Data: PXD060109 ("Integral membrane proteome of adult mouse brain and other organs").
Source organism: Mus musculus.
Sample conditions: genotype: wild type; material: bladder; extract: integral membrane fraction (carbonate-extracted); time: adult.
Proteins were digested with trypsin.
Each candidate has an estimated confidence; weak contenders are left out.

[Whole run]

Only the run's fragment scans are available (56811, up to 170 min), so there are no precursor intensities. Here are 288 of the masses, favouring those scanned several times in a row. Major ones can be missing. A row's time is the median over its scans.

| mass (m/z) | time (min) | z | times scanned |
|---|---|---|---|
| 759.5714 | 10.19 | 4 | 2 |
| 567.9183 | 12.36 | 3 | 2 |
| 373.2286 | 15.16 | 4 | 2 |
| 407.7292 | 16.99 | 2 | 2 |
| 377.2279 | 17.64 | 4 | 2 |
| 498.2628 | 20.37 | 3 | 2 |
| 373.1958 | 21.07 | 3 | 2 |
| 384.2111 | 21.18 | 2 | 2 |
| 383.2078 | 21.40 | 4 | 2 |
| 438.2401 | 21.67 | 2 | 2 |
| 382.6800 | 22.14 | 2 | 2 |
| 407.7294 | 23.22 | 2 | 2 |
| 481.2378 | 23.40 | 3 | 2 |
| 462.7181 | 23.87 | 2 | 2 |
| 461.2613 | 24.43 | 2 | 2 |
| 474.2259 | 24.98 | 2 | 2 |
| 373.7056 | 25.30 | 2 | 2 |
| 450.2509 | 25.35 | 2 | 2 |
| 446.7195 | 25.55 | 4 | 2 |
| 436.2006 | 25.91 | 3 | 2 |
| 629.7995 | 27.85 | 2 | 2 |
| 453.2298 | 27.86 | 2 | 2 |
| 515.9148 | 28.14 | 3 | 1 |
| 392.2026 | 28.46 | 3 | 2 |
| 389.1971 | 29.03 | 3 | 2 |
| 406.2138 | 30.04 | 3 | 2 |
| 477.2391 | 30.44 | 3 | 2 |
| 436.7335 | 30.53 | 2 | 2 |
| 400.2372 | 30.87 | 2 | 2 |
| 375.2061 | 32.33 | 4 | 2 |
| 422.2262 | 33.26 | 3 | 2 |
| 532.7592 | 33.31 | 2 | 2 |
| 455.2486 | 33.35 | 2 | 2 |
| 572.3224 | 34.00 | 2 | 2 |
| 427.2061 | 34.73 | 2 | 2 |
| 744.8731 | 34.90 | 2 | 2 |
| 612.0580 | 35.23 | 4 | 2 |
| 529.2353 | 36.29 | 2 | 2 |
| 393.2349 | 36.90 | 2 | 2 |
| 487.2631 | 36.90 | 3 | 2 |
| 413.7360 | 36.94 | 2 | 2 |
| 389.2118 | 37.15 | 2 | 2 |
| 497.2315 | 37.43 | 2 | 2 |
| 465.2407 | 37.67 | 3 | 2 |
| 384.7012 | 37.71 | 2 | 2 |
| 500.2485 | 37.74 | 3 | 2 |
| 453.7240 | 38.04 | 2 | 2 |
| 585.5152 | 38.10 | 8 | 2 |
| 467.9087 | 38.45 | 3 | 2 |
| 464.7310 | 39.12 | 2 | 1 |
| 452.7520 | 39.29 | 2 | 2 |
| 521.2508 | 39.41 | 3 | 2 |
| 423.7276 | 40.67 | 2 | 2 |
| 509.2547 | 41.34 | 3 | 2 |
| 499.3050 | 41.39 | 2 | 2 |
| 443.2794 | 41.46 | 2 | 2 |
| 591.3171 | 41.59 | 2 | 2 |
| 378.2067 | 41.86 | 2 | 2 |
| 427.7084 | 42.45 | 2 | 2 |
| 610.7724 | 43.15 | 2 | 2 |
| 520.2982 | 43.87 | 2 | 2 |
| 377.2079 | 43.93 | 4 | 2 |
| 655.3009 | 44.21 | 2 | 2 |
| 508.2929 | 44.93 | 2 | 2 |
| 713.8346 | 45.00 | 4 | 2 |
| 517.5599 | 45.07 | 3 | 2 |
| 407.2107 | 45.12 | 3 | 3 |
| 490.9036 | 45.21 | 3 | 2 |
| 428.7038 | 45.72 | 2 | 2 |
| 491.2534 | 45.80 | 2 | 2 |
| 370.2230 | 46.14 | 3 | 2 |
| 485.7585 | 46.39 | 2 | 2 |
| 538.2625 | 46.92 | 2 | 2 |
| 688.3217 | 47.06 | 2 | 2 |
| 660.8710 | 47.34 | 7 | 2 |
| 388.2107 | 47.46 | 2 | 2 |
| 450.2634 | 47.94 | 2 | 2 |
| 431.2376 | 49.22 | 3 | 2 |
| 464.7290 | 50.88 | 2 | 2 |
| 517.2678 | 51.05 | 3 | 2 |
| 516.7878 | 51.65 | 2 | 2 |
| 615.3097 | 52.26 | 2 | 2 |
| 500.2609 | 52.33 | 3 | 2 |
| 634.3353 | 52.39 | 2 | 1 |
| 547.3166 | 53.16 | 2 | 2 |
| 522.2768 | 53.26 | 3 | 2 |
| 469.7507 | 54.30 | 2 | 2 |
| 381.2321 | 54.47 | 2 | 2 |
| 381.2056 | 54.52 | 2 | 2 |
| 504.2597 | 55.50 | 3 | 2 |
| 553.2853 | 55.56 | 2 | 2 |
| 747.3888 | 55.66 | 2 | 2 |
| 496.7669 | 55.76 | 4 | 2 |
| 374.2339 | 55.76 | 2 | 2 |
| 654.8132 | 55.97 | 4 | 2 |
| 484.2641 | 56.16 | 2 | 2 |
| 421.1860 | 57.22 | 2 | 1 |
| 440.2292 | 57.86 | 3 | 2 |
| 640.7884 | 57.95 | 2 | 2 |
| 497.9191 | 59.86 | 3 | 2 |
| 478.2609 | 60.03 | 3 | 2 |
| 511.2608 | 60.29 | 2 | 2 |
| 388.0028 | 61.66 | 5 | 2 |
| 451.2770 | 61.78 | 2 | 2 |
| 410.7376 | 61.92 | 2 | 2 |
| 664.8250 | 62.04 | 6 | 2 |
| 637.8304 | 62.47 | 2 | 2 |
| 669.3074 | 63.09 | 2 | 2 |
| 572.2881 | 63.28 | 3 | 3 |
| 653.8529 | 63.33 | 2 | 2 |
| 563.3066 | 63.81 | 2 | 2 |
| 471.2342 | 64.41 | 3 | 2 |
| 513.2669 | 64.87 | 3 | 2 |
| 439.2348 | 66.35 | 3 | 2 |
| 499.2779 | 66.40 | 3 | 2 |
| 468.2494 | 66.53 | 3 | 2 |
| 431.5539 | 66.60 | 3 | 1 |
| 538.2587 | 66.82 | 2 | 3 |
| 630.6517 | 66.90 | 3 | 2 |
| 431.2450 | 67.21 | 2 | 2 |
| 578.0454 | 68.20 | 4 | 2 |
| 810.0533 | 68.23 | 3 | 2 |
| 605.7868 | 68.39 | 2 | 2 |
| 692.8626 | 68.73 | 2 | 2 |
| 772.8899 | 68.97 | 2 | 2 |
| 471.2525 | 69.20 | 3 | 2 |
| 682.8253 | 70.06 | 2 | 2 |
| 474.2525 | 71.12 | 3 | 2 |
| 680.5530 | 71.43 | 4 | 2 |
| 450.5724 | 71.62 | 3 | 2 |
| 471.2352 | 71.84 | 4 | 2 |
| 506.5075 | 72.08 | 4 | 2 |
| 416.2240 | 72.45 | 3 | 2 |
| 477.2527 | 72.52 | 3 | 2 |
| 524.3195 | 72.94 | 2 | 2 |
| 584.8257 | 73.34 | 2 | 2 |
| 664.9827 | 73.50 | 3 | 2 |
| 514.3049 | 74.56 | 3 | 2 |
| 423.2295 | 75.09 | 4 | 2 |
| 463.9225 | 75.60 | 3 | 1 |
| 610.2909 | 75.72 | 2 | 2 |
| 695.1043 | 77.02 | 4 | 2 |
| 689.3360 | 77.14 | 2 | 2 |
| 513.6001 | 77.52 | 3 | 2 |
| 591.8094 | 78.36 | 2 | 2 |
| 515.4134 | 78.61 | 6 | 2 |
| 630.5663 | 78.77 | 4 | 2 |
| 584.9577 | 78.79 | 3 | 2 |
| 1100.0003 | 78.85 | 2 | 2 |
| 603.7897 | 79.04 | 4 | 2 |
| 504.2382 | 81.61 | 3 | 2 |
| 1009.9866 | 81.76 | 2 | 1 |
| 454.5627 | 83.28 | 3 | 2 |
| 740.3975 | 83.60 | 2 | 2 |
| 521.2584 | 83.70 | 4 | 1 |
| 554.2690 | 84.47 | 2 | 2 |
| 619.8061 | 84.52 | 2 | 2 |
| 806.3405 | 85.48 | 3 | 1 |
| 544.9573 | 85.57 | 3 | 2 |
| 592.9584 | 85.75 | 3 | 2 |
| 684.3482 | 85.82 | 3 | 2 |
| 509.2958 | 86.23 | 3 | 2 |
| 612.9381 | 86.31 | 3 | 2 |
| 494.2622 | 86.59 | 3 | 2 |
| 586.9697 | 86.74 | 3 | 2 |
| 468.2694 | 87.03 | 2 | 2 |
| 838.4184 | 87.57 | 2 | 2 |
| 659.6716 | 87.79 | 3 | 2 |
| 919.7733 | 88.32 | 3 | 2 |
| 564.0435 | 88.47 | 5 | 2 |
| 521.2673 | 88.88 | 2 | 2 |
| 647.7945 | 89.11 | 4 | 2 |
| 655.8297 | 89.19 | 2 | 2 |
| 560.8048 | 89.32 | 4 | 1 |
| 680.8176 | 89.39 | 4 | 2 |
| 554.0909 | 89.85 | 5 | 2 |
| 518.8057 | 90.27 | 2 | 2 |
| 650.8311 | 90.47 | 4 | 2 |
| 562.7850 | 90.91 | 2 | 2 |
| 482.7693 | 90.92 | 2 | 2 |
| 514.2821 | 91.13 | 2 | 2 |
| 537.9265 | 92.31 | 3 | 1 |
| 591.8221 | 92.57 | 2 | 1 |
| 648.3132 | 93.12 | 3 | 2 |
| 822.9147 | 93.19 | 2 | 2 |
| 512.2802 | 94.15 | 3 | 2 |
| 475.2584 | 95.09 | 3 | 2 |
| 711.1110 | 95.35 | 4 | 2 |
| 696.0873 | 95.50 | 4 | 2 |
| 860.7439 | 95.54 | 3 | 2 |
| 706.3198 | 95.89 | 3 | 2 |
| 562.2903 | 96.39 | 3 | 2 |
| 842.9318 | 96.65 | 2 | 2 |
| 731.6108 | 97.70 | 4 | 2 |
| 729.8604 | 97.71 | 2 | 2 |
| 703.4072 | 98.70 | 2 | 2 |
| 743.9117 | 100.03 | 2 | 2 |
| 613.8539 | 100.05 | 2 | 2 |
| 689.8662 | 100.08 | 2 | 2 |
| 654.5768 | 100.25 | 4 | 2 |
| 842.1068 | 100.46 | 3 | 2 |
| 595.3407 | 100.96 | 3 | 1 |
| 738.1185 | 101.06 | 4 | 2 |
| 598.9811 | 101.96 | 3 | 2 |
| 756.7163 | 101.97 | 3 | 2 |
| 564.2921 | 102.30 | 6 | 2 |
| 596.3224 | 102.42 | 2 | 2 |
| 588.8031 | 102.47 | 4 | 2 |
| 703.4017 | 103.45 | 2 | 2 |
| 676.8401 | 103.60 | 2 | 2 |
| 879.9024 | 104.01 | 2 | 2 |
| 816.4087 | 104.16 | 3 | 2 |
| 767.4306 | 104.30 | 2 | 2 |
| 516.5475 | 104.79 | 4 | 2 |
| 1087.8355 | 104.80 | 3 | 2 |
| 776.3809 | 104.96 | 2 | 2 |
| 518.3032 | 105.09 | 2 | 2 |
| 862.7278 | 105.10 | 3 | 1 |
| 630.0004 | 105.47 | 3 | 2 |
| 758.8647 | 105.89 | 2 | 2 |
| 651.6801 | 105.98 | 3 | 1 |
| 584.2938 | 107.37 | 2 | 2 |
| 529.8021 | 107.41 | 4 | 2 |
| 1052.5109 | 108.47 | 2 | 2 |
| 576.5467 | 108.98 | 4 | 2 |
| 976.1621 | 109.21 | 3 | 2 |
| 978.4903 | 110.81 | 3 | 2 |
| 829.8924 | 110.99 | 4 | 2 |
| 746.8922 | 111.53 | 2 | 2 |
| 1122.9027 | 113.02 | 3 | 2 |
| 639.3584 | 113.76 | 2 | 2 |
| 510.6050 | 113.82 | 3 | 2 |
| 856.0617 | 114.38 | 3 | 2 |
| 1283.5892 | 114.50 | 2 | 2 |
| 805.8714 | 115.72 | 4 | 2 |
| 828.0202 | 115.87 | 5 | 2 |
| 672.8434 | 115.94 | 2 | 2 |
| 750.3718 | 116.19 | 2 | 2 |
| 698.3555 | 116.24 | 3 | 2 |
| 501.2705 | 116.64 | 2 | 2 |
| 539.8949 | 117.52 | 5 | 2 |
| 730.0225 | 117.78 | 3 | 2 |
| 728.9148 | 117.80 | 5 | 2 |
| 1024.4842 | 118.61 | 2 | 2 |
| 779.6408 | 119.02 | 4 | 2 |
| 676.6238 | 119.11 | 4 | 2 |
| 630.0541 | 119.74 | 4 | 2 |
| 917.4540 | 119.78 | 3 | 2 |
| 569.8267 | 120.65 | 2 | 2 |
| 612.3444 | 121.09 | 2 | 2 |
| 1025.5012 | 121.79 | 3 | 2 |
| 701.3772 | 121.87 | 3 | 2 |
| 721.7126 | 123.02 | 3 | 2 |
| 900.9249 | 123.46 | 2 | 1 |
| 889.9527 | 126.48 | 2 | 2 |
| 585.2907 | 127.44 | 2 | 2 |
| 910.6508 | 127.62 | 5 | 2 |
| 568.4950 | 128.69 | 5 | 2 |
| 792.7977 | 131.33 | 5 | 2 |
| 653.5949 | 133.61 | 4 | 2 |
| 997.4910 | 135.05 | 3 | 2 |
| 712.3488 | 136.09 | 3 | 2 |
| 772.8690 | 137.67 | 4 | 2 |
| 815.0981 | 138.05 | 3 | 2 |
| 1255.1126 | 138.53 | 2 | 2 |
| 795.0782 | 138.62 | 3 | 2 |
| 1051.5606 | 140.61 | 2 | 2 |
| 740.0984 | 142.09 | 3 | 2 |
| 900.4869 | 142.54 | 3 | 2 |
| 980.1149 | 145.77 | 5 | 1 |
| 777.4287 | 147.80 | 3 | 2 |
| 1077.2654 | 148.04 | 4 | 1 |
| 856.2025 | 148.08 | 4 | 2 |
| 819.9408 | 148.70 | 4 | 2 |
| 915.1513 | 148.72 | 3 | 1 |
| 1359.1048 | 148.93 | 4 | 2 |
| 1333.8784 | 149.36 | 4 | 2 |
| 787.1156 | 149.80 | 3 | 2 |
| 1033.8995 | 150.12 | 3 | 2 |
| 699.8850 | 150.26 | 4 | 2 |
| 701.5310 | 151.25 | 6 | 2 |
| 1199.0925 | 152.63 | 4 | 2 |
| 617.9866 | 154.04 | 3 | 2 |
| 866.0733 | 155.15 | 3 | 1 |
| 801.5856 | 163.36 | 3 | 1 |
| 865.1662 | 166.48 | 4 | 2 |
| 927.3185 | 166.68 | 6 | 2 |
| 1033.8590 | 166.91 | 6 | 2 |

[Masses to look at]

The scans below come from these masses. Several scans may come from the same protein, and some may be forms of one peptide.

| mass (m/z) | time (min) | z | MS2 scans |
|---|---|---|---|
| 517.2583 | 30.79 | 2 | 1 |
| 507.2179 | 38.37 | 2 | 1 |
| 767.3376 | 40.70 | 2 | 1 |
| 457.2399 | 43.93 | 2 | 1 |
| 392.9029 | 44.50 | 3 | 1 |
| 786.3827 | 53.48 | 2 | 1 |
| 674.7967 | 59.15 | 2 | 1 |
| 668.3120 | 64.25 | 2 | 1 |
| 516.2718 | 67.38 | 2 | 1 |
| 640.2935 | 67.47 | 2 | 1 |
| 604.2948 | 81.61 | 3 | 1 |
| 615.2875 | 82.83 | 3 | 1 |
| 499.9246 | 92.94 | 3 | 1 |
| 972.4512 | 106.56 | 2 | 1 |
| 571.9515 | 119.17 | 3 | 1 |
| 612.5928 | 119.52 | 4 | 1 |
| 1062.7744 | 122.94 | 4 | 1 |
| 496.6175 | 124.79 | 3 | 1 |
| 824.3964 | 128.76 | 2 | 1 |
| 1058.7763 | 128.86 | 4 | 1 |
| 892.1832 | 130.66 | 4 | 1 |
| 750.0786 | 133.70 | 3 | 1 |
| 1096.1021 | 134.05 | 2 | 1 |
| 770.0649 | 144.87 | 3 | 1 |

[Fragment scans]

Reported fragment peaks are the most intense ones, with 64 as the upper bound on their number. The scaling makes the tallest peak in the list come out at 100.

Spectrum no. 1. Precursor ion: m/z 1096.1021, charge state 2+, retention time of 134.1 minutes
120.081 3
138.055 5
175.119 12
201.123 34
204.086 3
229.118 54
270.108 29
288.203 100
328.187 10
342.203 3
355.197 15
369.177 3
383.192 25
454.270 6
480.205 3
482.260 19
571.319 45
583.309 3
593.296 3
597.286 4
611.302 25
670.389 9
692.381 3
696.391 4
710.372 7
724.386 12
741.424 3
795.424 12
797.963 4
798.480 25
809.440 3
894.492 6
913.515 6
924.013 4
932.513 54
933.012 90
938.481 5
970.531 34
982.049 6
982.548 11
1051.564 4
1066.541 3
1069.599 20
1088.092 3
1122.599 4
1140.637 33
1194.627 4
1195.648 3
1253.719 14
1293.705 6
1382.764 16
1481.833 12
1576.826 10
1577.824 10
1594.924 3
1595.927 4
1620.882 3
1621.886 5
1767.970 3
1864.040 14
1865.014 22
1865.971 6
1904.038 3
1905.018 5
Fragment annotation:
y1+ +R 175.119
y2+ +I 288.203
y5+ +PAD 571.319
y6+ +V 670.389
y7+ +K 798.480
y8+ +D 913.515
y9+ +G 970.531
y10+ +V 1069.599
y11+ +A 1140.637
y12+ +I 1253.719
y13+ +E 1382.764
y14+ +V 1481.833
y14++ 741.424
y15+ +I 1594.924
y15++ 797.963
y18++ +PGD 932.513
y19++ +V 982.049
b2+ +DI 229.118
b3+ +V 328.187
b5+ +PG 482.260
b6+ +D 597.286
b7+ +I 710.372
b8+ +V 809.440
b9+ +E 938.481
b10+ +I 1051.564
b11+ +A 1122.599
b16+ 1620.882
a2+ 201.123
internal PGD 270.108
internal IVE 342.203
internal VPGD 369.177
internal PGDI 383.192
internal PGDIVE 611.302
y18++ iso1 933.012
y19++ iso1 982.548
y15+ iso1 1595.927
b16+ iso1 1621.886
Shortlist:
  DIVPGDIVEIAVGDKVPADIR | 0.99
Protein: Sarcoplasmic/endoplasmic reticulum calcium ATPase 2 (Atp2a2, O55143)

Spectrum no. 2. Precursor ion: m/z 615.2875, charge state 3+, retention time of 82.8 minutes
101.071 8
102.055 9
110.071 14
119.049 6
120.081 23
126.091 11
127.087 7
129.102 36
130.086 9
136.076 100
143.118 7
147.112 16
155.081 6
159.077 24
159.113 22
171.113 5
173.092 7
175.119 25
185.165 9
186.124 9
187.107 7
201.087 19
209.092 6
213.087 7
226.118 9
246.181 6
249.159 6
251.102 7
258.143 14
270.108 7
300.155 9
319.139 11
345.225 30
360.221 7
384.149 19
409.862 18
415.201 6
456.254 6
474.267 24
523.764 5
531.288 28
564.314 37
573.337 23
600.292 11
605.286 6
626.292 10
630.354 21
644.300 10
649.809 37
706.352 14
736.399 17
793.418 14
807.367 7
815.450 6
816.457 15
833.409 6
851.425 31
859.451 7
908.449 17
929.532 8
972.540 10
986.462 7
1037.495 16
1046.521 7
Fragment annotation:
y1+ +R 175.119
y3+ +GL 345.225
y4+ +E 474.267
y5+ +V 573.337
y6+ +Y 736.399
y7+ +D 851.425
y8+ +E(+57.02) 1037.495
b6+ 644.300
b7+ +Y 807.367
y4-H2O+ 456.254
y7-H2O+ 833.409
b2-NH3+ 226.118
b6-H2O+ 626.292
internal EGL 300.155
immonium Q 101.071
immonium E 102.055
immonium Y 136.076
Shortlist:
  NKDQGTYE(+57.02)DYVEGLR | 0.45
  NKDQGTYED(+57.02)YVEGLR | 0.25
The doubt is over which residue is modified.
Protein: Myosin light polypeptide 6 (Myl6, Q60605), if the peptide is right

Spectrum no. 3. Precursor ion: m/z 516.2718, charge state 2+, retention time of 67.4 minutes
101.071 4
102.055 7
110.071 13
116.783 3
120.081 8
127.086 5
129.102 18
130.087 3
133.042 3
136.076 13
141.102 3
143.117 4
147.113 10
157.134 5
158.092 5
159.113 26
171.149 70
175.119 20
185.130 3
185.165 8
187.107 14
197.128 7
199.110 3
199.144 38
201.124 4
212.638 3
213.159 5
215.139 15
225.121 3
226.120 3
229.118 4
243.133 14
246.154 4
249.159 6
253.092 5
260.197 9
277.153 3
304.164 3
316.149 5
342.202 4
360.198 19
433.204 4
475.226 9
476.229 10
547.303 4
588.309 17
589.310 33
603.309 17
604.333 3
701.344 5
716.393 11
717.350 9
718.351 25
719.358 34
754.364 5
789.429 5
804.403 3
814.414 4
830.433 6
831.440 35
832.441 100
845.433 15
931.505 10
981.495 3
Fragment annotation:
y1+ +R 175.119
y2+ +E 304.164
y3+ +E 433.204
y5+ +GL 603.309
y6+ +L 716.393
y7+ +E 845.433
b2+ +SV 187.107
b3+ +E 316.149
y1-NH3+ 158.092
a2+ 159.113
immonium E 102.055
Shortlist:
  SVELGLEER | 0.99
Protein: Adenylate cyclase type 5 (Adcy5, P84309)
Probably co-isolated: VVLEIDNAR (2+), giving b2+ 199.144, y2+ 246.154, y3+ 360.198, y4+ 475.226, y5+ 588.309, y6+ 717.350, y7+ 830.433

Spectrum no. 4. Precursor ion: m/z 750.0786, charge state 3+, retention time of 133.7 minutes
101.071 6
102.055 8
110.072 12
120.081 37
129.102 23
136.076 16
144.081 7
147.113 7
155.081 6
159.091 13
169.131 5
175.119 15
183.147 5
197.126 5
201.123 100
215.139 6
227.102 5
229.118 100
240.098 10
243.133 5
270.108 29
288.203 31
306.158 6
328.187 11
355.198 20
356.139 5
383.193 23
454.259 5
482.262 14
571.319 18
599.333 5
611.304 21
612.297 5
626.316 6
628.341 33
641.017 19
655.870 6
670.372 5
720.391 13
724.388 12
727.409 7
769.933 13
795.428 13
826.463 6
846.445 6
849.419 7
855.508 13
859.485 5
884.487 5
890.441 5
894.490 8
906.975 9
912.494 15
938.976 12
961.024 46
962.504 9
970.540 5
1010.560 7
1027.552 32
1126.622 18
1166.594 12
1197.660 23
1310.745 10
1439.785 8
Compared with scan 1, this peptide measures about 57.02 Da heavier. Shared peaks include that scan's b2+, b3+, b5+, y1+ and y2+. Shifted by that mass: scan 1's y5+ to 628.341, y6+ to 727.409, y7+ to 855.508, y8+ to 970.540, y9+ to 1027.552.
Fragment annotation:
y1+ +R 175.119
y2+ +I 288.203
y5+ +PAD(+57.02) 628.341
y6+ +V 727.409
y7+ +K 855.508
y8+ +D 970.540
y9+ +G 1027.552
y10+ +V 1126.622
y11+ +A 1197.660
y11++ 599.333
y12+ +I 1310.745
y12++ 655.870
y13+ +E 1439.785
y13++ 720.391
y14++ +V 769.933
y17++ +GDI 912.494
y18++ +P 961.024
y18+++ 641.017
y19++ +V 1010.560
b2+ +DI 229.118
b3+ +V 328.187
b5+ +PG 482.262
y5-NH3++ 306.158
a2+ 201.123
internal PG 155.081
internal EI-CO 215.139
internal EI 243.133
internal PGD 270.108
internal PGDI 383.193
internal PGDIVE 611.304
immonium E 102.055
Shortlist:
  DIVPGDIVEIAVGDKVPAD(+57.02)IR | 0.70
Protein: Sarcoplasmic/endoplasmic reticulum calcium ATPase 2 (Atp2a2, O55143), if the peptide is right

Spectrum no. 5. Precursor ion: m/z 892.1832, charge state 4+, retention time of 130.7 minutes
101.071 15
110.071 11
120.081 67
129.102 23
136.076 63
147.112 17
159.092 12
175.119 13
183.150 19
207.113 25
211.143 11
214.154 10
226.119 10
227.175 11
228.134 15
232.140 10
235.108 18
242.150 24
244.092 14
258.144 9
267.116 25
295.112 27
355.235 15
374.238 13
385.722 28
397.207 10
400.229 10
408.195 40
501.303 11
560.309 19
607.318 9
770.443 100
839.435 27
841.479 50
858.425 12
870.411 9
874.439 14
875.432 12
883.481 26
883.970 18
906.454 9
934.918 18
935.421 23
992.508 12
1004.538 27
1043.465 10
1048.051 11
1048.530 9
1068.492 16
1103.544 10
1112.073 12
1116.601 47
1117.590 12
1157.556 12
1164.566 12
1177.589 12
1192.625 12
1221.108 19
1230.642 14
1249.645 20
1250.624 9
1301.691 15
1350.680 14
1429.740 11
Fragment annotation:
y1+ +K 147.112
y3+ +VQ 374.238
y5+ +GE 560.309
y7+ +PI 770.443
y7++ 385.722
y8+ +A 841.479
y9+ +Y 1004.538
y11+ +ST 1192.625
y12+ +G 1249.645
y13+ +T 1350.680
b2+ +M(+15.99)F 295.112
b3+ +I 408.195
b8+ 992.508
b10+ +GD 1164.566
b15++ 870.411
b16++ +E 934.918
y1-H2O+ 129.102
y2-NH3+ 258.144
b18-NH3++ 1043.465
a2+ 267.116
internal PI-CO 183.150
internal FS-CO 207.113
internal PI 211.143
internal IL 227.175
internal LN 228.134
internal FS 235.108
internal NE 244.092
internal PIGE 397.207
immonium Q 101.071
immonium F 120.081
immonium Y 136.076
b16++ iso1 935.421
Shortlist:
  M(+15.99)FILDKVEGDTC(+57.02)SLNEFSITGSTYAPIGEVQK | 0.90
Protein: Sarcoplasmic/endoplasmic reticulum calcium ATPase 2 (Atp2a2, O55143)

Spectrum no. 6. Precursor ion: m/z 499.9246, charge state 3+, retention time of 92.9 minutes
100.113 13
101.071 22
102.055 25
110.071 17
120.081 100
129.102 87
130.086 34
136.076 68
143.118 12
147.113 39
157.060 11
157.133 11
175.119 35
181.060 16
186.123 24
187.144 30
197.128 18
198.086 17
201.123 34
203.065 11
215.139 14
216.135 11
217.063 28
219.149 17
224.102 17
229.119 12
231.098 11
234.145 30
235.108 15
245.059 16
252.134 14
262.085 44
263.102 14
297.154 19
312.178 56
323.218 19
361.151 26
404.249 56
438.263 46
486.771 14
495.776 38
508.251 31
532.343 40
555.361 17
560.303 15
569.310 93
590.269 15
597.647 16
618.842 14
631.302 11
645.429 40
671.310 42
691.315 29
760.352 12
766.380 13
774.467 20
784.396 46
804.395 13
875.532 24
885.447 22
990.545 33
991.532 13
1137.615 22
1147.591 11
Fragment annotation:
y1+ +K 147.113
y2+ +S 234.145
y4+ +GL 404.249
y5+ +K 532.343
y6+ +L 645.429
y6++ 323.218
y7+ +E 774.467
y8++ +T 438.263
y9+ +D 990.545
y9++ 495.776
y10+ +F 1137.615
y10++ 569.310
y11++ +V 618.842
b2+ +M(+15.99)N 262.085
b3+ +V 361.151
y1-H2O+ 129.102
y1-NH3+ 130.086
y2-H2O+ 216.135
y9-H2O++ 486.771
y10-H2O++ 560.303
b2-CH4SO+ 198.086
b2-NH3+ 245.059
b3-CH4SO+ 297.154
internal KG 186.123
internal LS 201.123
internal TE 231.098
internal FD-CO 235.108
internal FD 263.102
immonium E 102.055
immonium F 120.081
Shortlist:
  M(+15.99)NVFDTELKGLSK | 0.99
Protein: Sarcoplasmic/endoplasmic reticulum calcium ATPase 2 (Atp2a2, O55143)

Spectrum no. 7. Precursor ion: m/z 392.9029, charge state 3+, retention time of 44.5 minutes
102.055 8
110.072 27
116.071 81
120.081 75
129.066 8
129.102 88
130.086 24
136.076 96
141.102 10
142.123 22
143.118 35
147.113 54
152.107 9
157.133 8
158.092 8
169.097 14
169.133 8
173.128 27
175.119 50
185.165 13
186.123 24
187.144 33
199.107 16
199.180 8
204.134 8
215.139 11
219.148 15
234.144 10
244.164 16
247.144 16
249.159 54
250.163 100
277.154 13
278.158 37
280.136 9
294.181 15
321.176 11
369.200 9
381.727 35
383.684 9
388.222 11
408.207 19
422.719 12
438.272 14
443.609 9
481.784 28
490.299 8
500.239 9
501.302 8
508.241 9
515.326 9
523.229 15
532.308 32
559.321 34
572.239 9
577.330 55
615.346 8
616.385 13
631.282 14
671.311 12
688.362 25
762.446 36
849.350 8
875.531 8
Fragment annotation:
y1+ +R 175.119
y4+ +TTL 490.299
y5+ +S 577.330
y6+ +K(+57.02) 762.446
y6++ 381.727
y7+ +I 875.531
y7++ 438.272
y8++ +S 481.784
y9++ +T 532.308
b2+ +LT 215.139
y1-NH3+ 158.092
y3-H2O++ 186.123
y5-H2O+ 559.321
a2+ 187.144
Shortlist:
  LTSIK(+57.02)STTLR | 0.90
Protein: Sarcoplasmic/endoplasmic reticulum calcium ATPase 2 (Atp2a2, O55143)

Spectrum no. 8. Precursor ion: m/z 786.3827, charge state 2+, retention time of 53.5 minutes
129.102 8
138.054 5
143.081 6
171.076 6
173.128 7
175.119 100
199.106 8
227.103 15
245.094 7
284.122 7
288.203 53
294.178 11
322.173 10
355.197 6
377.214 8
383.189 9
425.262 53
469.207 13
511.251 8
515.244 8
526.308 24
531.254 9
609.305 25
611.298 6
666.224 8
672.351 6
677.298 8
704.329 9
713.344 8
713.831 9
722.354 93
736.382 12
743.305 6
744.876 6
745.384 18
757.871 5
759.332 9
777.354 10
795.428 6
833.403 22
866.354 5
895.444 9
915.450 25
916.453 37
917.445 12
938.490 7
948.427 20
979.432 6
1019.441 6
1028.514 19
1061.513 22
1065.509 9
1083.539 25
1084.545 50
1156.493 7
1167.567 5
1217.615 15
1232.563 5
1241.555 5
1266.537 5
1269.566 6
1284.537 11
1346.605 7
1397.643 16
Fragment annotation:
y1+ +R 175.119
y2+ +I 288.203
y3+ +H 425.262
y4+ +T 526.308
y5+ +C(+47.98) 677.298
y6+ +R 833.403
y7+ +D 948.427
y8+ +I 1061.513
y10+ +GV 1217.615
y10++ 609.305
y12++ +PE 722.354
y13++ +A 757.871
b6+ 511.251
b13+ 1397.643
y12-H2O++ 713.344
y12-NH3++ 713.831
b12-H2O+ 1266.537
internal PE-CO 199.106
internal PE 227.103
internal PEG 284.122
internal PEGV 383.189
internal PEGVID 611.298
Shortlist:
  GAPEGVIDRC(+47.98)THIR | 0.90
Protein: Sarcoplasmic/endoplasmic reticulum calcium ATPase 2 (Atp2a2, O55143)

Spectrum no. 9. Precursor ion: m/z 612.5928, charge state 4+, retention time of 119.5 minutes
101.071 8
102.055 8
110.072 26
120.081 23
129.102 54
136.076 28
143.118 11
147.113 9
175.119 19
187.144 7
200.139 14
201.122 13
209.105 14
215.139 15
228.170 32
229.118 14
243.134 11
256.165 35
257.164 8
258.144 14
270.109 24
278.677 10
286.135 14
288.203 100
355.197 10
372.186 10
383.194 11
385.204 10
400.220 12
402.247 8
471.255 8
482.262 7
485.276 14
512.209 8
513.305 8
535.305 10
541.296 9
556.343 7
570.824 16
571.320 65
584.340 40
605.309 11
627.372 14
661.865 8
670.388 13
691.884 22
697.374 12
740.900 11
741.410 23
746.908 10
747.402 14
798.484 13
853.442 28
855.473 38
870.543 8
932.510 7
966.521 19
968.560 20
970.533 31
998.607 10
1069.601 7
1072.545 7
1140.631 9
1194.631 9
Fragment annotation:
y1+ +R 175.119
y2+ +I 288.203
y5+ +PAD 571.320
y6+ +V 670.388
y7+ +K 798.484
y9+ +GD 970.533
y10+ +V 1069.601
y10++ 535.305
y11+ +A 1140.631
y11++ 570.824
y12++ +I 627.372
y13++ +E 691.884
y14++ +V 741.410
y16++ +DI 855.473
y18++ +PG 932.510
b2+ +AK 200.139
b3+ +D(+57.02) 372.186
b4+ +I 485.276
b5+ +V 584.340
b8+ +PGD 853.442
b9+ +I 966.521
b11+ +VE 1194.631
a5+ 556.343
internal DI-CO 201.122
internal EI-CO 215.139
internal KV 228.170
internal DI 229.118
internal EI 243.134
internal PGD 270.109
internal PGDI 383.194
internal VGDK 400.220
internal D(+57.02)IVP 482.262
internal KD(+57.02)IV 513.305
immonium E 102.055
Shortlist:
  AKD(+57.02)IVPGDIVEIAVGDKVPADIR | 0.45
  AK(+57.02)DIVPGDIVEIAVGDKVPADIR | 0.15
  (+57.02)-AKDIVPGDIVEIAVGDKVPADIR | 0.10
The doubt is over which residue is modified.
Protein: Sarcoplasmic/endoplasmic reticulum calcium ATPase 2 (Atp2a2, O55143), if the peptide is right

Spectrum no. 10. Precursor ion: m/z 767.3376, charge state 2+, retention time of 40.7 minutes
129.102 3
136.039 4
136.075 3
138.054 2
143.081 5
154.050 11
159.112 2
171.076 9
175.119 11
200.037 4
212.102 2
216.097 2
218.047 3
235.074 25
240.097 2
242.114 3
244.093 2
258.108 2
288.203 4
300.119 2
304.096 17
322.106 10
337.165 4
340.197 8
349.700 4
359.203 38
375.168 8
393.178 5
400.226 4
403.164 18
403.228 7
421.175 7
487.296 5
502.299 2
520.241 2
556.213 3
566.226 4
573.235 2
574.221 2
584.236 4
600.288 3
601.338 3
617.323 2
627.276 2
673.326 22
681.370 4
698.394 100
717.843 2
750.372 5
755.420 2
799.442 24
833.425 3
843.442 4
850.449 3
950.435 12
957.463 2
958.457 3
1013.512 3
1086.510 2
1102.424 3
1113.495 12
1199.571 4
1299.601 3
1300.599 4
Fragment annotation:
y1+ +R 175.119
y3+ +PS 359.203
y4+ +K 487.296
y5+ +N 601.338
y6+ +P 698.394
y6++ 349.700
y7+ +T 799.442
y7++ 400.226
y8+ +C(+47.98) 950.435
y9+ +Y 1113.495
y11+ +SV 1299.601
b2+ +SM(+15.99) 235.074
b3+ +S 322.106
b4+ +V 421.175
b5+ +Y 584.236
y6-NH3+ 681.370
b2-CH4SO+ 171.076
b3-CH4SO+ 258.108
b3-H2O+ 304.096
b4-H2O+ 403.164
b5-CH4SO+ 520.241
b5-H2O+ 566.226
a4+ 393.178
internal PN 212.102
internal PNK 340.197
immonium Y 136.075
y11+ iso1 1300.599
Shortlist:
  SM(+15.99)SVYC(+47.98)TPNKPSR | 0.90
Protein: Sarcoplasmic/endoplasmic reticulum calcium ATPase 2 (Atp2a2, O55143)

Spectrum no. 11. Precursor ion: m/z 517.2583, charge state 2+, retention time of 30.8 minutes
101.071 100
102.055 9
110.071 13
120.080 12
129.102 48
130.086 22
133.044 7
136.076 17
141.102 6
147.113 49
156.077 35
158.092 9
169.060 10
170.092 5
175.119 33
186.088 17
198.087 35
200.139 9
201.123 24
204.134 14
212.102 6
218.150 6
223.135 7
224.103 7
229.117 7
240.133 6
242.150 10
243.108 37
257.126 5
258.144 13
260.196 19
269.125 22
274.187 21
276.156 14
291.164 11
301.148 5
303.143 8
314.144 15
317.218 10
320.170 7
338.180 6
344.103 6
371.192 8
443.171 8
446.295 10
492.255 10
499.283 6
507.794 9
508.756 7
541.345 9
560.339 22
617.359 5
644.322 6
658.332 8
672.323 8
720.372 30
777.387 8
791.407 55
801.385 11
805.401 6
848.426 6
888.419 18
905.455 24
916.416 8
Fragment annotation:
y1+ +K 147.113
y2+ +I 260.196
y4+ +SV 446.295
y5+ +N 560.339
y6+ +C(+57.02) 720.372
y7+ +A 791.407
y8+ +N 905.455
b2+ +(+57.02)-AN 243.108
b3+ +A 314.144
y1-H2O+ 129.102
y1-NH3+ 130.086
y8-NH3+ 888.419
a1+ 101.071
internal NSV 301.148
immonium C(cam) 133.044
Shortlist:
  (+57.02)-ANAC(+57.02)NSVIK | 0.85
Protein: Sarcoplasmic/endoplasmic reticulum calcium ATPase 2 (Atp2a2, O55143)

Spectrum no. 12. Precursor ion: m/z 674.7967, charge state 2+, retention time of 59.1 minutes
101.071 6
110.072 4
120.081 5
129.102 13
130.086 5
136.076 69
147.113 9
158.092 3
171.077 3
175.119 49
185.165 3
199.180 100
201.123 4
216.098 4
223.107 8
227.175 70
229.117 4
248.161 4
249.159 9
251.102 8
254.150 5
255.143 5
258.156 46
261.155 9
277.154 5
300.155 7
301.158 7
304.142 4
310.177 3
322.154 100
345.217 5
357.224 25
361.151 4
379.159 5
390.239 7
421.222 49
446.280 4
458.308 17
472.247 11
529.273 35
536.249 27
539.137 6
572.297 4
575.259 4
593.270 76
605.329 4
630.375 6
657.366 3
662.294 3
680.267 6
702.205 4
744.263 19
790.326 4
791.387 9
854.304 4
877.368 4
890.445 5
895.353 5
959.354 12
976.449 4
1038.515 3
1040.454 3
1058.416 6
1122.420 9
Fragment annotation:
y1+ +R 175.119
y2+ +M(+15.99) 322.154
y3+ +V 421.222
y4+ +D 536.249
y5+ +G 593.270
y6+ +C(+47.98) 744.263
y8+ +SQ 959.354
y9+ +Y 1122.420
b2+ +IL 227.175
b3+ +Y 390.239
b5+ +SQ 605.329
y1-NH3+ 158.092
y2-CH4SO+ 258.156
y2-H2O+ 304.142
y3-CH4SO+ 357.224
y4-CH4SO+ 472.247
y5-CH4SO+ 529.273
y5-H2O+ 575.259
y6-CH4SO+ 680.267
y7-H2O+ 854.304
y8-CH4SO+ 895.353
y9-CH4SO+ 1058.416
a2+ 199.180
internal SQ 216.098
internal YS-CO 223.107
internal LY-CO 249.159
internal YS 251.102
internal LY 277.154
internal YSQ-H2O 361.151
internal YSQ 379.159
immonium Q 101.071
immonium Y 136.076
Shortlist:
  ILYSQC(+47.98)GDVM(+15.99)R | 0.90
Protein: Myosin light polypeptide 6 (Myl6, Q60605)

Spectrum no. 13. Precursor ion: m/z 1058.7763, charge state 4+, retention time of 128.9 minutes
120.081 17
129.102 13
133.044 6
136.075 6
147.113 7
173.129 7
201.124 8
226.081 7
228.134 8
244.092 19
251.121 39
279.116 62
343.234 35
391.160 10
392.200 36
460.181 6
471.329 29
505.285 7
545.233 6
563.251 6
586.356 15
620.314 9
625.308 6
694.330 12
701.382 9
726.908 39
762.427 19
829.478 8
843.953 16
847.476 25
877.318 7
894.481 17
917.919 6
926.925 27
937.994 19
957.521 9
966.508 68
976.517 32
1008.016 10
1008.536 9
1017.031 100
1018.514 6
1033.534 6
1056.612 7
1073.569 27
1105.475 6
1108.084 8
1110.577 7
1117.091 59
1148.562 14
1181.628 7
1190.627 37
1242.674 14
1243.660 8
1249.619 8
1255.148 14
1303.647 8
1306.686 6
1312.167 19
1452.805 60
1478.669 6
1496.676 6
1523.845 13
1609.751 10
Fragment annotation:
y1+ +K 147.113
y3+ +PV 343.234
y4+ +K 471.329
y5+ +D 586.356
y6+ +D 701.382
y7+ +K 829.478
y9+ +VQ 1056.612
y11+ +GE 1242.674
y13+ +PI 1452.805
y13++ 726.908
y14+ +A 1523.845
y14++ 762.427
y15++ +Y 843.953
y16++ +T 894.481
y17++ +S 937.994
y18++ +G 966.508
y19++ +T 1017.031
y20++ +I 1073.569
y21++ +S 1117.091
y22++ +F 1190.627
y23++ +E 1255.148
y24++ +N 1312.167
b2+ +MF 279.116
b3+ +I 392.200
b4+ +L 505.285
b5+ +D 620.314
b7+ +KV 847.476
b8+ +E 976.517
b9+ +G 1033.534
b10+ +D 1148.562
b11+ +T 1249.619
b11++ 625.308
b13+ +C(+57.02)S 1496.676
b14+ +L 1609.751
b16++ +NE 926.925
y1-H2O+ 129.102
y19-H2O++ 1008.016
y21-H2O++ 1108.084
y22-H2O++ 1181.628
y24-NH3++ 1303.647
b13-H2O+ 1478.669
b16-H2O++ 917.919
a2+ 251.121
internal SL-CO 173.129
internal SL 201.124
internal NE-H2O 226.081
internal LN 228.134
internal NE 244.092
internal NEF 391.160
immonium F 120.081
immonium C(cam) 133.044
immonium Y 136.075
Shortlist:
  MFILDKVEGDTC(+57.02)SLNEFSITGSTYAPIGEVQKDDKPVK | 0.99
Protein: Sarcoplasmic/endoplasmic reticulum calcium ATPase 2 (Atp2a2, O55143)

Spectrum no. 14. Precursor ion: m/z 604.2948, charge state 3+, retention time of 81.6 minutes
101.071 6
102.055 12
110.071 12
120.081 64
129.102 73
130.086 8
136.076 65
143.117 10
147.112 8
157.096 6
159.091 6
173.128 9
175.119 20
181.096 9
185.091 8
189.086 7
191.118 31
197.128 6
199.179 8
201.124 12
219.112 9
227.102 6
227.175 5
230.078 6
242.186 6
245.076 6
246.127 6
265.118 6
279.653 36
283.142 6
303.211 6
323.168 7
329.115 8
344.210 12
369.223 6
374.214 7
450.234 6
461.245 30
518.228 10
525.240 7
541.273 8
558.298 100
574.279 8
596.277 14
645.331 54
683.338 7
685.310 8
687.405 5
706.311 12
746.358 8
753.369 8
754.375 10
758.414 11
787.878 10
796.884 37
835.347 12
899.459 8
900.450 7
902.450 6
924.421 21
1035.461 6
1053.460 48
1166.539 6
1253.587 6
Fragment annotation:
y1+ +R 175.119
y3+ +AQ 374.214
y4+ +S 461.245
y5+ +P 558.298
y5++ 279.653
y6+ +S 645.331
y6++ 323.168
y7+ +L 758.414
y13++ 746.358
y14++ +T 796.884
b2+ +AF 219.112
b8+ 924.421
b9+ +E 1053.460
b10+ +L 1166.539
b11+ +S 1253.587
y5-NH3+ 541.273
y14-H2O++ 787.878
b9-H2O+ 1035.461
b9-H2O++ 518.228
a2+ 191.118
internal SP-CO 157.096
internal LS-CO 173.128
internal SP 185.091
internal LS 201.124
internal DE 245.076
immonium Q 101.071
immonium E 102.055
immonium F 120.081
Shortlist:
  AFTGREFDELSPSAQR | 0.99
Protein: Sarcoplasmic/endoplasmic reticulum calcium ATPase 2 (Atp2a2, O55143)

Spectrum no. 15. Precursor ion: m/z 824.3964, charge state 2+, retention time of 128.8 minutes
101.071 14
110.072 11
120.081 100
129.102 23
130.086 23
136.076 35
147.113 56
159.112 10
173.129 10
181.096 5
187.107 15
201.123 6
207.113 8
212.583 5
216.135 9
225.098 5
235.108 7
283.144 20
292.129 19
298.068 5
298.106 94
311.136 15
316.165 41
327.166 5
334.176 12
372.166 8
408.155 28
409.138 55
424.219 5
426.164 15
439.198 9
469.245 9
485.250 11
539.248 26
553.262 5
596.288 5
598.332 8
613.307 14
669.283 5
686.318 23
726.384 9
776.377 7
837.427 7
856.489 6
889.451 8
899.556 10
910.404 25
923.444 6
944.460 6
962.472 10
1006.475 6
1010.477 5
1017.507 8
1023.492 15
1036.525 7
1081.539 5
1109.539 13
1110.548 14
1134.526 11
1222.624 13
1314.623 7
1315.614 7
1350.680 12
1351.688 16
Fragment annotation:
y1+ +K 147.113
y2+ +C(+47.98) 298.106
y3+ +Q 426.164
y4+ +L 539.248
y5+ +F 686.318
y7+ +SH 910.404
y8+ +L 1023.492
y10+ +YQ 1314.623
b2+ +VS 187.107
b3+ +F 334.176
b8+ 962.472
b9+ +F 1109.539
b10+ +L 1222.624
b11+ +Q 1350.680
y1-H2O+ 129.102
y1-NH3+ 130.086
y3-H2O+ 408.155
y3-NH3+ 409.138
y9-NH3+ 1134.526
b3-H2O+ 316.165
b8-H2O+ 944.460
a2+ 159.112
a9+ 1081.539
internal LS-CO 173.129
internal LS 201.123
internal SF-CO 207.113
internal SH 225.098
internal SF 235.108
internal FY-CO 283.144
internal YQ 292.129
internal FY 311.136
internal SHF 372.166
internal FYQ 439.198
internal LSHF 485.250
immonium Q 101.071
immonium H 110.072
immonium F 120.081
immonium Y 136.076
b9+ iso1 1110.548
b11+ iso1 1351.688
Shortlist:
  VSFYQLSHFLQC(+47.98)K | 0.90
Protein: Sarcoplasmic/endoplasmic reticulum calcium ATPase 2 (Atp2a2, O55143)

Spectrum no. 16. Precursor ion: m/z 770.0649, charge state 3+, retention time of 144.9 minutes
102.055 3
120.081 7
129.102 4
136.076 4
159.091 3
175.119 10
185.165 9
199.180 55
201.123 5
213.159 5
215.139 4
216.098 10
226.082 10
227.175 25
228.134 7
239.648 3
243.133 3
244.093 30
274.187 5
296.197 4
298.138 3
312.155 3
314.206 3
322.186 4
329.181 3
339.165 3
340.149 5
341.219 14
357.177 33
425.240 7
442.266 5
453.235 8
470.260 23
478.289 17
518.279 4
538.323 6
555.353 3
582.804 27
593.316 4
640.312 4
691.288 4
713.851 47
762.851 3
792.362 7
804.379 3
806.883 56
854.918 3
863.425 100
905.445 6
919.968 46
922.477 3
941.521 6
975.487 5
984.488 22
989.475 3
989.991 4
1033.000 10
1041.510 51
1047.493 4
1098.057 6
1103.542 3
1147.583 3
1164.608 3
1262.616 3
Fragment annotation:
y1+ +R 175.119
y2+ +F 322.186
y3+ +R 478.289
y3++ 239.648
y4+ +D 593.316
y7+ +ISE 922.477
y8++ +I 518.279
y9+ +E 1164.608
y9++ 582.804
y10++ +D 640.312
y11++ +F 713.851
y13++ +AD 806.883
y14++ +I 863.425
y15++ +I 919.968
y16++ +E 984.488
y17++ +N 1041.510
y18++ +L 1098.057
b2+ +LL 227.175
b3+ +N 341.219
b4+ +E 470.260
y6-NH3+ 792.362
y7-NH3+ 905.445
y9-NH3+ 1147.583
y12-NH3++ 762.851
y14-NH3++ 854.918
y16-H2O++ 975.487
y17-NH3++ 1033.000
b4-NH3+ 453.235
a2+ 199.180
a4+ 442.266
internal IS 201.123
internal EI-CO 215.139
internal NE-CO 216.098
internal NE-H2O 226.082
internal LN 228.134
internal EI 243.133
internal NE 244.093
internal IIS-H2O 296.197
internal IIS 314.206
internal LNE-H2O 339.165
internal LNE 357.177
immonium E 102.055
immonium F 120.081
Shortlist:
  LLNEIIADFDEIISEDRFR | 0.99
Protein: Adenylate cyclase type 5 (Adcy5, P84309)

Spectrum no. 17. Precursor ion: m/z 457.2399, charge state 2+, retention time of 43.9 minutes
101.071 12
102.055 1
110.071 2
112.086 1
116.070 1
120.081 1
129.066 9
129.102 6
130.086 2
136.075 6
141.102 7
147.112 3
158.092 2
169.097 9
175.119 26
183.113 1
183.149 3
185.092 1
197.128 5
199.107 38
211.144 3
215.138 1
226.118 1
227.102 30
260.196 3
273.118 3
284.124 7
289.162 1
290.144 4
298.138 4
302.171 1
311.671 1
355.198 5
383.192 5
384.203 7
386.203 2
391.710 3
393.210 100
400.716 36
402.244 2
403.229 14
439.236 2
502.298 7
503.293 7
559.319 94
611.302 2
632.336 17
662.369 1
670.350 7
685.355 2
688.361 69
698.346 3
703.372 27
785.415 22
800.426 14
Against scan 8, the neutral mass is about 658.29 Da lighter. Recurring here: that scan's y1+. Moved by the same mass, divided by the ion's charge: scan 8's y7+ to 290.144 (y2+ here), y8+ to 403.229 (y3+ here), y10+ to 559.319 (y5+ here), y12++ to 393.210 (y7++ here).
Fragment annotation:
y1+ +R 175.119
y2+ +D 290.144
y3+ +I 403.229
y4+ +V 502.298
y5+ +G 559.319
y6+ +E 688.361
y7+ +P 785.415
y7++ 393.210
b2+ +GA 129.066
b3+ +P 226.118
y1-NH3+ 158.092
y2-NH3+ 273.118
y3-NH3+ 386.203
y6-H2O+ 670.350
y7-H2O++ 384.203
a2+ 101.071
internal AP-CO 141.102
internal AP 169.097
internal PE-CO 199.107
internal PE 227.102
internal PEG 284.124
internal APE 298.138
internal PEGV 383.192
internal PEGVID 611.302
immonium E 102.055
immonium R-NH3 112.086
Shortlist:
  GAPEGVIDR | 0.99
Protein: Sarcoplasmic/endoplasmic reticulum calcium ATPase 2 (Atp2a2, O55143) (or a close relative)
Probably co-isolated: IPAETLNR (2+), giving b2+ 211.144, y2+ 289.162, y3+ 402.244, y4+ 503.293, y5+ 632.336, y6+ 703.372, y7+ 800.426

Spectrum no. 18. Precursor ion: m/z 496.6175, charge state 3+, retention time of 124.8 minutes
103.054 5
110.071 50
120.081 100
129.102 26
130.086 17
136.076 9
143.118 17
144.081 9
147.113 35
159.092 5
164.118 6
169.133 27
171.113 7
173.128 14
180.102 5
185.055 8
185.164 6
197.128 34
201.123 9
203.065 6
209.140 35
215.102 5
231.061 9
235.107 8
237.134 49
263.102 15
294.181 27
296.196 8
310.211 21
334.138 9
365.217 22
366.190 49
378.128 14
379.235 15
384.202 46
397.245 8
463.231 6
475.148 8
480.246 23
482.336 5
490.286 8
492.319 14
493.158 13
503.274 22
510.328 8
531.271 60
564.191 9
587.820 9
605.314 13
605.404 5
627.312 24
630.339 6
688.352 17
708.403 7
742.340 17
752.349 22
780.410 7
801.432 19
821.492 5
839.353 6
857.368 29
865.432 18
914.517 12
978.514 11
Fragment annotation:
y1+ +K 147.113
y4+ +ETL 490.286
y5+ +D 605.314
y6+ +M(+15.99) 752.349
y7+ +L 865.432
y8+ +I 978.514
y10++ +PV 587.820
b2+ +IS 201.123
b5+ +LPV 510.328
y1-H2O+ 129.102
y1-NH3+ 130.086
y4-NH3++ 237.134
y6-CH4SO+ 688.352
y7-CH4SO+ 801.432
y8-CH4SO+ 914.517
b3-H2O+ 296.196
b5-H2O+ 492.319
b6-H2O+ 605.404
a2+ 173.128
a5+ 482.336
internal LPV 310.211
internal SLPV 397.245
internal M(+15.99)DET 493.158
Shortlist:
  ISLPVILM(+15.99)DETLK | 0.99
Protein: Sarcoplasmic/endoplasmic reticulum calcium ATPase 2 (Atp2a2, O55143)

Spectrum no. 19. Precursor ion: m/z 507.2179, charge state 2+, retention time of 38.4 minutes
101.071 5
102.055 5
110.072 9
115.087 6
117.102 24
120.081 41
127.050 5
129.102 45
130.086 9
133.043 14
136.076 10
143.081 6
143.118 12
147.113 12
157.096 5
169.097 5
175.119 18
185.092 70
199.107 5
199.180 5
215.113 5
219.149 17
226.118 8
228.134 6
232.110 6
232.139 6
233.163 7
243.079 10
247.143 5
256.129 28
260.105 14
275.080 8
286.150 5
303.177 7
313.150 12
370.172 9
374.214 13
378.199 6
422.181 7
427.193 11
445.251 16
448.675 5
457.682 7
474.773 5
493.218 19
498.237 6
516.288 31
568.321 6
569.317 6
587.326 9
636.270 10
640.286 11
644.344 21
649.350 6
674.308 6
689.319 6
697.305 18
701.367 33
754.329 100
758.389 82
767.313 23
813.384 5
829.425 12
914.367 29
Fragment annotation:
y1+ +R 175.119
y3+ +C(+57.02)S 422.181
y4+ +A 493.218
y5+ +F 640.286
y6+ +G 697.305
y7+ +G 754.329
y8+ +C(+57.02) 914.367
y8++ 457.682
b2+ +VC(+57.02) 260.105
y8-H2O++ 448.675
a2+ 232.110
internal C(+57.02)GG 275.080
immonium F 120.081
immonium C(cam) 133.043
Shortlist:
  VC(+57.02)GGFAC(+57.02)SR | 0.99
Protein: Tetraspanin-31 (Tspan31, Q9CQ88)

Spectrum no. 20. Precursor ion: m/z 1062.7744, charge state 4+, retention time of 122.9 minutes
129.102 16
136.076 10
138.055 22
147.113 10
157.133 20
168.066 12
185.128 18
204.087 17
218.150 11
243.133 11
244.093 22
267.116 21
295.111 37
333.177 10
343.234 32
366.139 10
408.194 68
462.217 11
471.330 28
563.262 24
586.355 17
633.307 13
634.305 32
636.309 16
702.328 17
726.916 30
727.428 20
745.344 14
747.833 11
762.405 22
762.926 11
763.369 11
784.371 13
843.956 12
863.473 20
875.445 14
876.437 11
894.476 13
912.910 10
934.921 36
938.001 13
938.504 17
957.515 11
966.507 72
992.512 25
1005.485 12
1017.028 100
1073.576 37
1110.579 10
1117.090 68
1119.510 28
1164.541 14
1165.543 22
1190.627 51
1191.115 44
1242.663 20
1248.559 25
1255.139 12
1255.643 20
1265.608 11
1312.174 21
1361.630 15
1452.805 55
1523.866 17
Relative to scan 13, the neutral mass is about 15.99 Da heavier. Shared peaks include that scan's y17++, y18++, y19++, y20++, y21++, y22++, y23++ and y24++. Shifted by that mass: scan 13's b2+ to 295.111, b3+ to 408.194, b5+ to 636.309, b7+ to 863.473, b8+ to 992.512.
Fragment annotation:
y1+ +K 147.113
y3+ +PV 343.234
y4+ +K 471.330
y5+ +D 586.355
y11+ 1242.663
y13+ +PI 1452.805
y13++ 726.916
y14+ +A 1523.866
y15++ +Y 843.956
y16++ +T 894.476
y17++ +S 938.001
y18++ +G 966.507
y19++ +T 1017.028
y20++ +I 1073.576
y21++ +S 1117.090
y22++ +F 1190.627
y23++ +E 1255.139
y24++ +N 1312.174
b2+ +M(+15.99)F 295.111
b3+ +I 408.194
b5+ +LD 636.309
b7+ +KV 863.473
b8+ +E 992.512
b10+ +GD 1164.541
b11+ +T 1265.608
b11++ 633.307
b16++ 934.921
y1-H2O+ 129.102
y18-H2O++ 957.515
b13-H2O++ 747.833
a2+ 267.116
internal NE 244.093
immonium Y 136.076
y17++ iso1 938.504
y23++ iso1 1255.643
Shortlist:
  M(+15.99)FILDKVEGDTC(+57.02)SLNEFSITGSTYAPIGEVQKDDKPVK | 0.99
Protein: Sarcoplasmic/endoplasmic reticulum calcium ATPase 2 (Atp2a2, O55143)
Probably co-isolated: ALETQM(+15.99)EEM(+15.99)KTQLEELEDELQATEDAK (3+), giving b2+ 185.128, y2+ 218.150, y3+ 333.177, y4+ 462.217, y6+ 634.305, y8+ 875.445, y10+ 1119.510, y11+ 1248.559

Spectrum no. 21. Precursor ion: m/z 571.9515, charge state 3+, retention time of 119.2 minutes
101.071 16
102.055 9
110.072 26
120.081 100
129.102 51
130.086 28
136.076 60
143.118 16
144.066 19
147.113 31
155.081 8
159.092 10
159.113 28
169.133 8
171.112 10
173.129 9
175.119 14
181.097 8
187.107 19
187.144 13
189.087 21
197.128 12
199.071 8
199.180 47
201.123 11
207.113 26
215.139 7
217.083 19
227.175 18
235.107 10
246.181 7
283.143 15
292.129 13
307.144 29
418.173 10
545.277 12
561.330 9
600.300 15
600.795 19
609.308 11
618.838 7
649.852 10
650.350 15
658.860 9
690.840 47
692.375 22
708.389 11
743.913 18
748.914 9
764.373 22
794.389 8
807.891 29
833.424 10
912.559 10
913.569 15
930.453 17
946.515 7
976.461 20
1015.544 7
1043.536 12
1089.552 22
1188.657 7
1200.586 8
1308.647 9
Relative to scan 15, the neutral mass is about 66.05 Da heavier. The peaks in common include that scan's b2+ and y1+. Shifted by that mass: scan 15's y7+ to 976.461, y8+ to 1089.552.
Fragment annotation:
y1+ +K 147.113
y2+ +C(+57.02) 307.144
y7+ 976.461
y8+ +L 1089.552
y8++ 545.277
y9++ +Q 609.308
y10++ +Y 690.840
y11++ +F 764.373
y12++ +S 807.891
b2+ +VS 187.107
y1-H2O+ 129.102
y1-NH3+ 130.086
y3-NH3+ 418.173
y9-NH3+ 1200.586
y9-H2O++ 600.300
y9-NH3++ 600.795
a2+ 159.113
internal LS-CO 173.129
internal LS 201.123
internal SF-CO 207.113
internal SF 235.107
internal YQ 292.129
immonium Q 101.071
immonium H 110.072
immonium F 120.081
immonium Y 136.076
Shortlist:
  VSFYQLSH(+57.02)FLQC(+57.02)K | 0.70
Protein: Sarcoplasmic/endoplasmic reticulum calcium ATPase 2 (Atp2a2, O55143), if the peptide is right

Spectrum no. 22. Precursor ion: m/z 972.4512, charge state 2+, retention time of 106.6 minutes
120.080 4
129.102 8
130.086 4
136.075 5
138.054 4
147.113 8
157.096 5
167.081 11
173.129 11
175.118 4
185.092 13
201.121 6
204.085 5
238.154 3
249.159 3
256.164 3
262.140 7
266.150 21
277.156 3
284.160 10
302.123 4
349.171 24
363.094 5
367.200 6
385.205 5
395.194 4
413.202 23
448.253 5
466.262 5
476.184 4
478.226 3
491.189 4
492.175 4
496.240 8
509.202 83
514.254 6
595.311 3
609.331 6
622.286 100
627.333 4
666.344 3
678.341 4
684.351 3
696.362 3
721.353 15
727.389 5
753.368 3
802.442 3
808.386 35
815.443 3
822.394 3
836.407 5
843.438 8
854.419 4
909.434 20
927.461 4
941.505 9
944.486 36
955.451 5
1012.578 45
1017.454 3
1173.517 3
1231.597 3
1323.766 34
Fragment annotation:
y1+ +K 147.113
y2+ +D 262.140
y3+ +S 349.171
y4+ +C(+57.02) 509.202
y5+ +I 622.286
y6+ +V 721.353
y7+ +S 808.386
y8+ +T 909.434
b2+ +SL 201.121
b4+ +PS 385.205
y1-H2O+ 129.102
y1-NH3+ 130.086
y4-H2O+ 491.189
y4-NH3+ 492.175
b4-H2O+ 367.200
b5-H2O+ 466.262
b6-H2O+ 595.311
b7-H2O+ 696.362
b10-H2O+ 1017.454
a2+ 173.129
internal PS-CO 157.096
internal PS-H2O 167.081
internal PS 185.092
internal PSV-H2O 266.150
internal PSV 284.160
internal C(+57.02)SD 363.094
internal PSVE 413.202
internal PSVET 514.254
internal PSVETL 627.333
Shortlist:
  SLPSVETLGC(+47.98)TSVIC(+57.02)SDK | 0.85
Protein: Sarcoplasmic/endoplasmic reticulum calcium ATPase 2 (Atp2a2, O55143) (or a close relative)

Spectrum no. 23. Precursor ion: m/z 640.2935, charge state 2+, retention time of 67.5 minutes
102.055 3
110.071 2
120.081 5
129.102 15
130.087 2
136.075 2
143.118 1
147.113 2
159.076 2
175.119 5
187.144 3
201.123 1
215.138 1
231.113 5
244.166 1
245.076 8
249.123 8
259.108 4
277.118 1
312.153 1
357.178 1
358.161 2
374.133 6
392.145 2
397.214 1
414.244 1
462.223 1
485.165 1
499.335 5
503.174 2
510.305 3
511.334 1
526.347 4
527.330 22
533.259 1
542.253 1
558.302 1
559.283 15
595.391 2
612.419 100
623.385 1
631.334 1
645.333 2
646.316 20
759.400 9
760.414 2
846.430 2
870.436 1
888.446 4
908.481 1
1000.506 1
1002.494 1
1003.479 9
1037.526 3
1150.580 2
Fragment annotation:
y1+ +R 175.119
y5+ 559.283
y6+ +S 646.316
y7+ +L 759.400
y8+ +E 888.446
y9+ +D 1003.479
b2+ +EF 277.118
b3+ +D 392.145
y5-NH3+ 542.253
y8-H2O+ 870.436
b2-H2O+ 259.108
b3-H2O+ 374.133
b4-H2O+ 503.174
a1+ 102.055
a2+ 249.123
internal DEL 358.161
immonium F 120.081
Shortlist:
  EFDELSPSAQ(+0.98)R | 0.95
Protein: Sarcoplasmic/endoplasmic reticulum calcium ATPase 2 (Atp2a2, O55143)

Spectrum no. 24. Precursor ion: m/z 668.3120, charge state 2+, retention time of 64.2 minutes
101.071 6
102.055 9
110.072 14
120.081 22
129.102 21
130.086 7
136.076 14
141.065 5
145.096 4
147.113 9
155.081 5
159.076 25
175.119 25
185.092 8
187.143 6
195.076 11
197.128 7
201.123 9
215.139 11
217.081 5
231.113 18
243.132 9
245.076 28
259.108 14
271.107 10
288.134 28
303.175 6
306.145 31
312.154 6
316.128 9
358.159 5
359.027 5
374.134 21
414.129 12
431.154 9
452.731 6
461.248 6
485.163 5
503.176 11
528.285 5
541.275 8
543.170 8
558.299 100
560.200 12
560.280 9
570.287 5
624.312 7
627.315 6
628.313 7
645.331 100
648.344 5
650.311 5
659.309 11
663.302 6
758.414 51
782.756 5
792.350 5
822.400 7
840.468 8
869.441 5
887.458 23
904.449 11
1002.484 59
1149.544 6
Relative to scan 14, the neutral mass is about 475.25 Da lighter. The peaks in common include scan 14's y1+, y4+, y5+, y6+ and y7+.
Fragment annotation:
y1+ +R 175.119
y2+ +Q 303.175
y4+ +SA 461.248
y5+ +P 558.299
y6+ +S 645.331
y7+ +L 758.414
y8+ +E 887.458
y9+ +D 1002.484
y10+ +F 1149.544
y5-NH3+ 541.275
y6-H2O+ 627.315
y8-H2O+ 869.441
b2-H2O+ 316.128
b3-H2O+ 431.154
b4-H2O+ 560.200
a1+ 159.076
a2+ 306.145
precursor-H2O++ 659.309
internal SP 185.092
internal LS 201.123
internal EL-CO 215.139
internal DE-CO 217.081
internal EL 243.132
internal DE 245.076
internal DEL 358.159
immonium Q 101.071
immonium E 102.055
immonium F 120.081
Shortlist:
  E(+57.02)FDELSPSAQR | 0.55
  (+57.02)-EFDELSPSAQR | 0.30
The doubt is over which residue is modified.
Protein: Sarcoplasmic/endoplasmic reticulum calcium ATPase 2 (Atp2a2, O55143)

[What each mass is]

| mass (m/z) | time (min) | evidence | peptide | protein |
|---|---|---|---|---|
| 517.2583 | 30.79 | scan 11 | (+57.02)-ANAC(+57.02)NSVIK | Atp2a2 |
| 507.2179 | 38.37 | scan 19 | VC(+57.02)GGFAC(+57.02)SR | Tspan31 |
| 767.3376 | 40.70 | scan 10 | SM(+15.99)SVYC(+47.98)TPNKPSR | Atp2a2 |
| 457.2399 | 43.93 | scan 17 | GAPEGVIDR | Atp2a2 (or a close relative) |
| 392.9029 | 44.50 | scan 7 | LTSIK(+57.02)STTLR | Atp2a2 |
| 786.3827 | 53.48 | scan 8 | GAPEGVIDRC(+47.98)THIR | Atp2a2 |
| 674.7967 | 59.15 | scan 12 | ILYSQC(+47.98)GDVM(+15.99)R | Myl6 |
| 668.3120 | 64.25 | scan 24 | E(+57.02)FDELSPSAQR (site uncertain) | Atp2a2 |
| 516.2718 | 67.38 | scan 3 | SVELGLEER | Adcy5 |
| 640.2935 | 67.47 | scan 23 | EFDELSPSAQ(+0.98)R | Atp2a2 |
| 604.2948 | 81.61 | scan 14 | AFTGREFDELSPSAQR | Atp2a2 |
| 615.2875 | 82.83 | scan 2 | NKDQGTYE(+57.02)DYVEGLR (only a guess) | Myl6, if the peptide is right |
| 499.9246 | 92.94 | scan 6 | M(+15.99)NVFDTELKGLSK | Atp2a2 |
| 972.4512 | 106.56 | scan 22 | SLPSVETLGC(+47.98)TSVIC(+57.02)SDK | Atp2a2 (or a close relative) |
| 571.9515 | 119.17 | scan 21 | VSFYQLSH(+57.02)FLQC(+57.02)K (uncertain) | Atp2a2, if the peptide is right |
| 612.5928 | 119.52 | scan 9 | AKD(+57.02)IVPGDIVEIAVGDKVPADIR (only a guess) | Atp2a2, if the peptide is right |
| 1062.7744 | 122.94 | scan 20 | M(+15.99)FILDKVEGDTC(+57.02)SLNEFSITGSTYAPIGEVQKDDKPVK | Atp2a2 |
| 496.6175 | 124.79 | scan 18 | ISLPVILM(+15.99)DETLK | Atp2a2 |
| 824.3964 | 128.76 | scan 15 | VSFYQLSHFLQC(+47.98)K | Atp2a2 |
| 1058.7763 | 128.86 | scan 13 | MFILDKVEGDTC(+57.02)SLNEFSITGSTYAPIGEVQKDDKPVK | Atp2a2 |
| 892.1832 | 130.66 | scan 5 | M(+15.99)FILDKVEGDTC(+57.02)SLNEFSITGSTYAPIGEVQK | Atp2a2 |
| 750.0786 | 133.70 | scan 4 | DIVPGDIVEIAVGDKVPAD(+57.02)IR (uncertain) | Atp2a2, if the peptide is right |
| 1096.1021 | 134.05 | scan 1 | DIVPGDIVEIAVGDKVPADIR | Atp2a2 |
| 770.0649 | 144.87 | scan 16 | LLNEIIADFDEIISEDRFR | Adcy5 |

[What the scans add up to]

- Scans 1, 5, 6, 7, 8, 10, 11, 13, 14, 15, 17, 18, 20, 22, 23 and 24: 14 peptides of Sarcoplasmic/endoplasmic reticulum calcium ATPase 2 (Atp2a2, O55143). These scans cover residues 144-174, 335-352, 366-403, 452-464, 468-476, 493-505, 515-528, 651-666, 864-876 and 972-984 of its 1044 residues. 2 of the peptides could also come from a close relative. Scans 4, 9 and 21 may belong here too.
- Scans 3 and 16: 2 peptides of Adenylate cyclase type 5 (Adcy5, P84309). These scans cover residues 156-164 and 1100-1118 of its 1262 residues.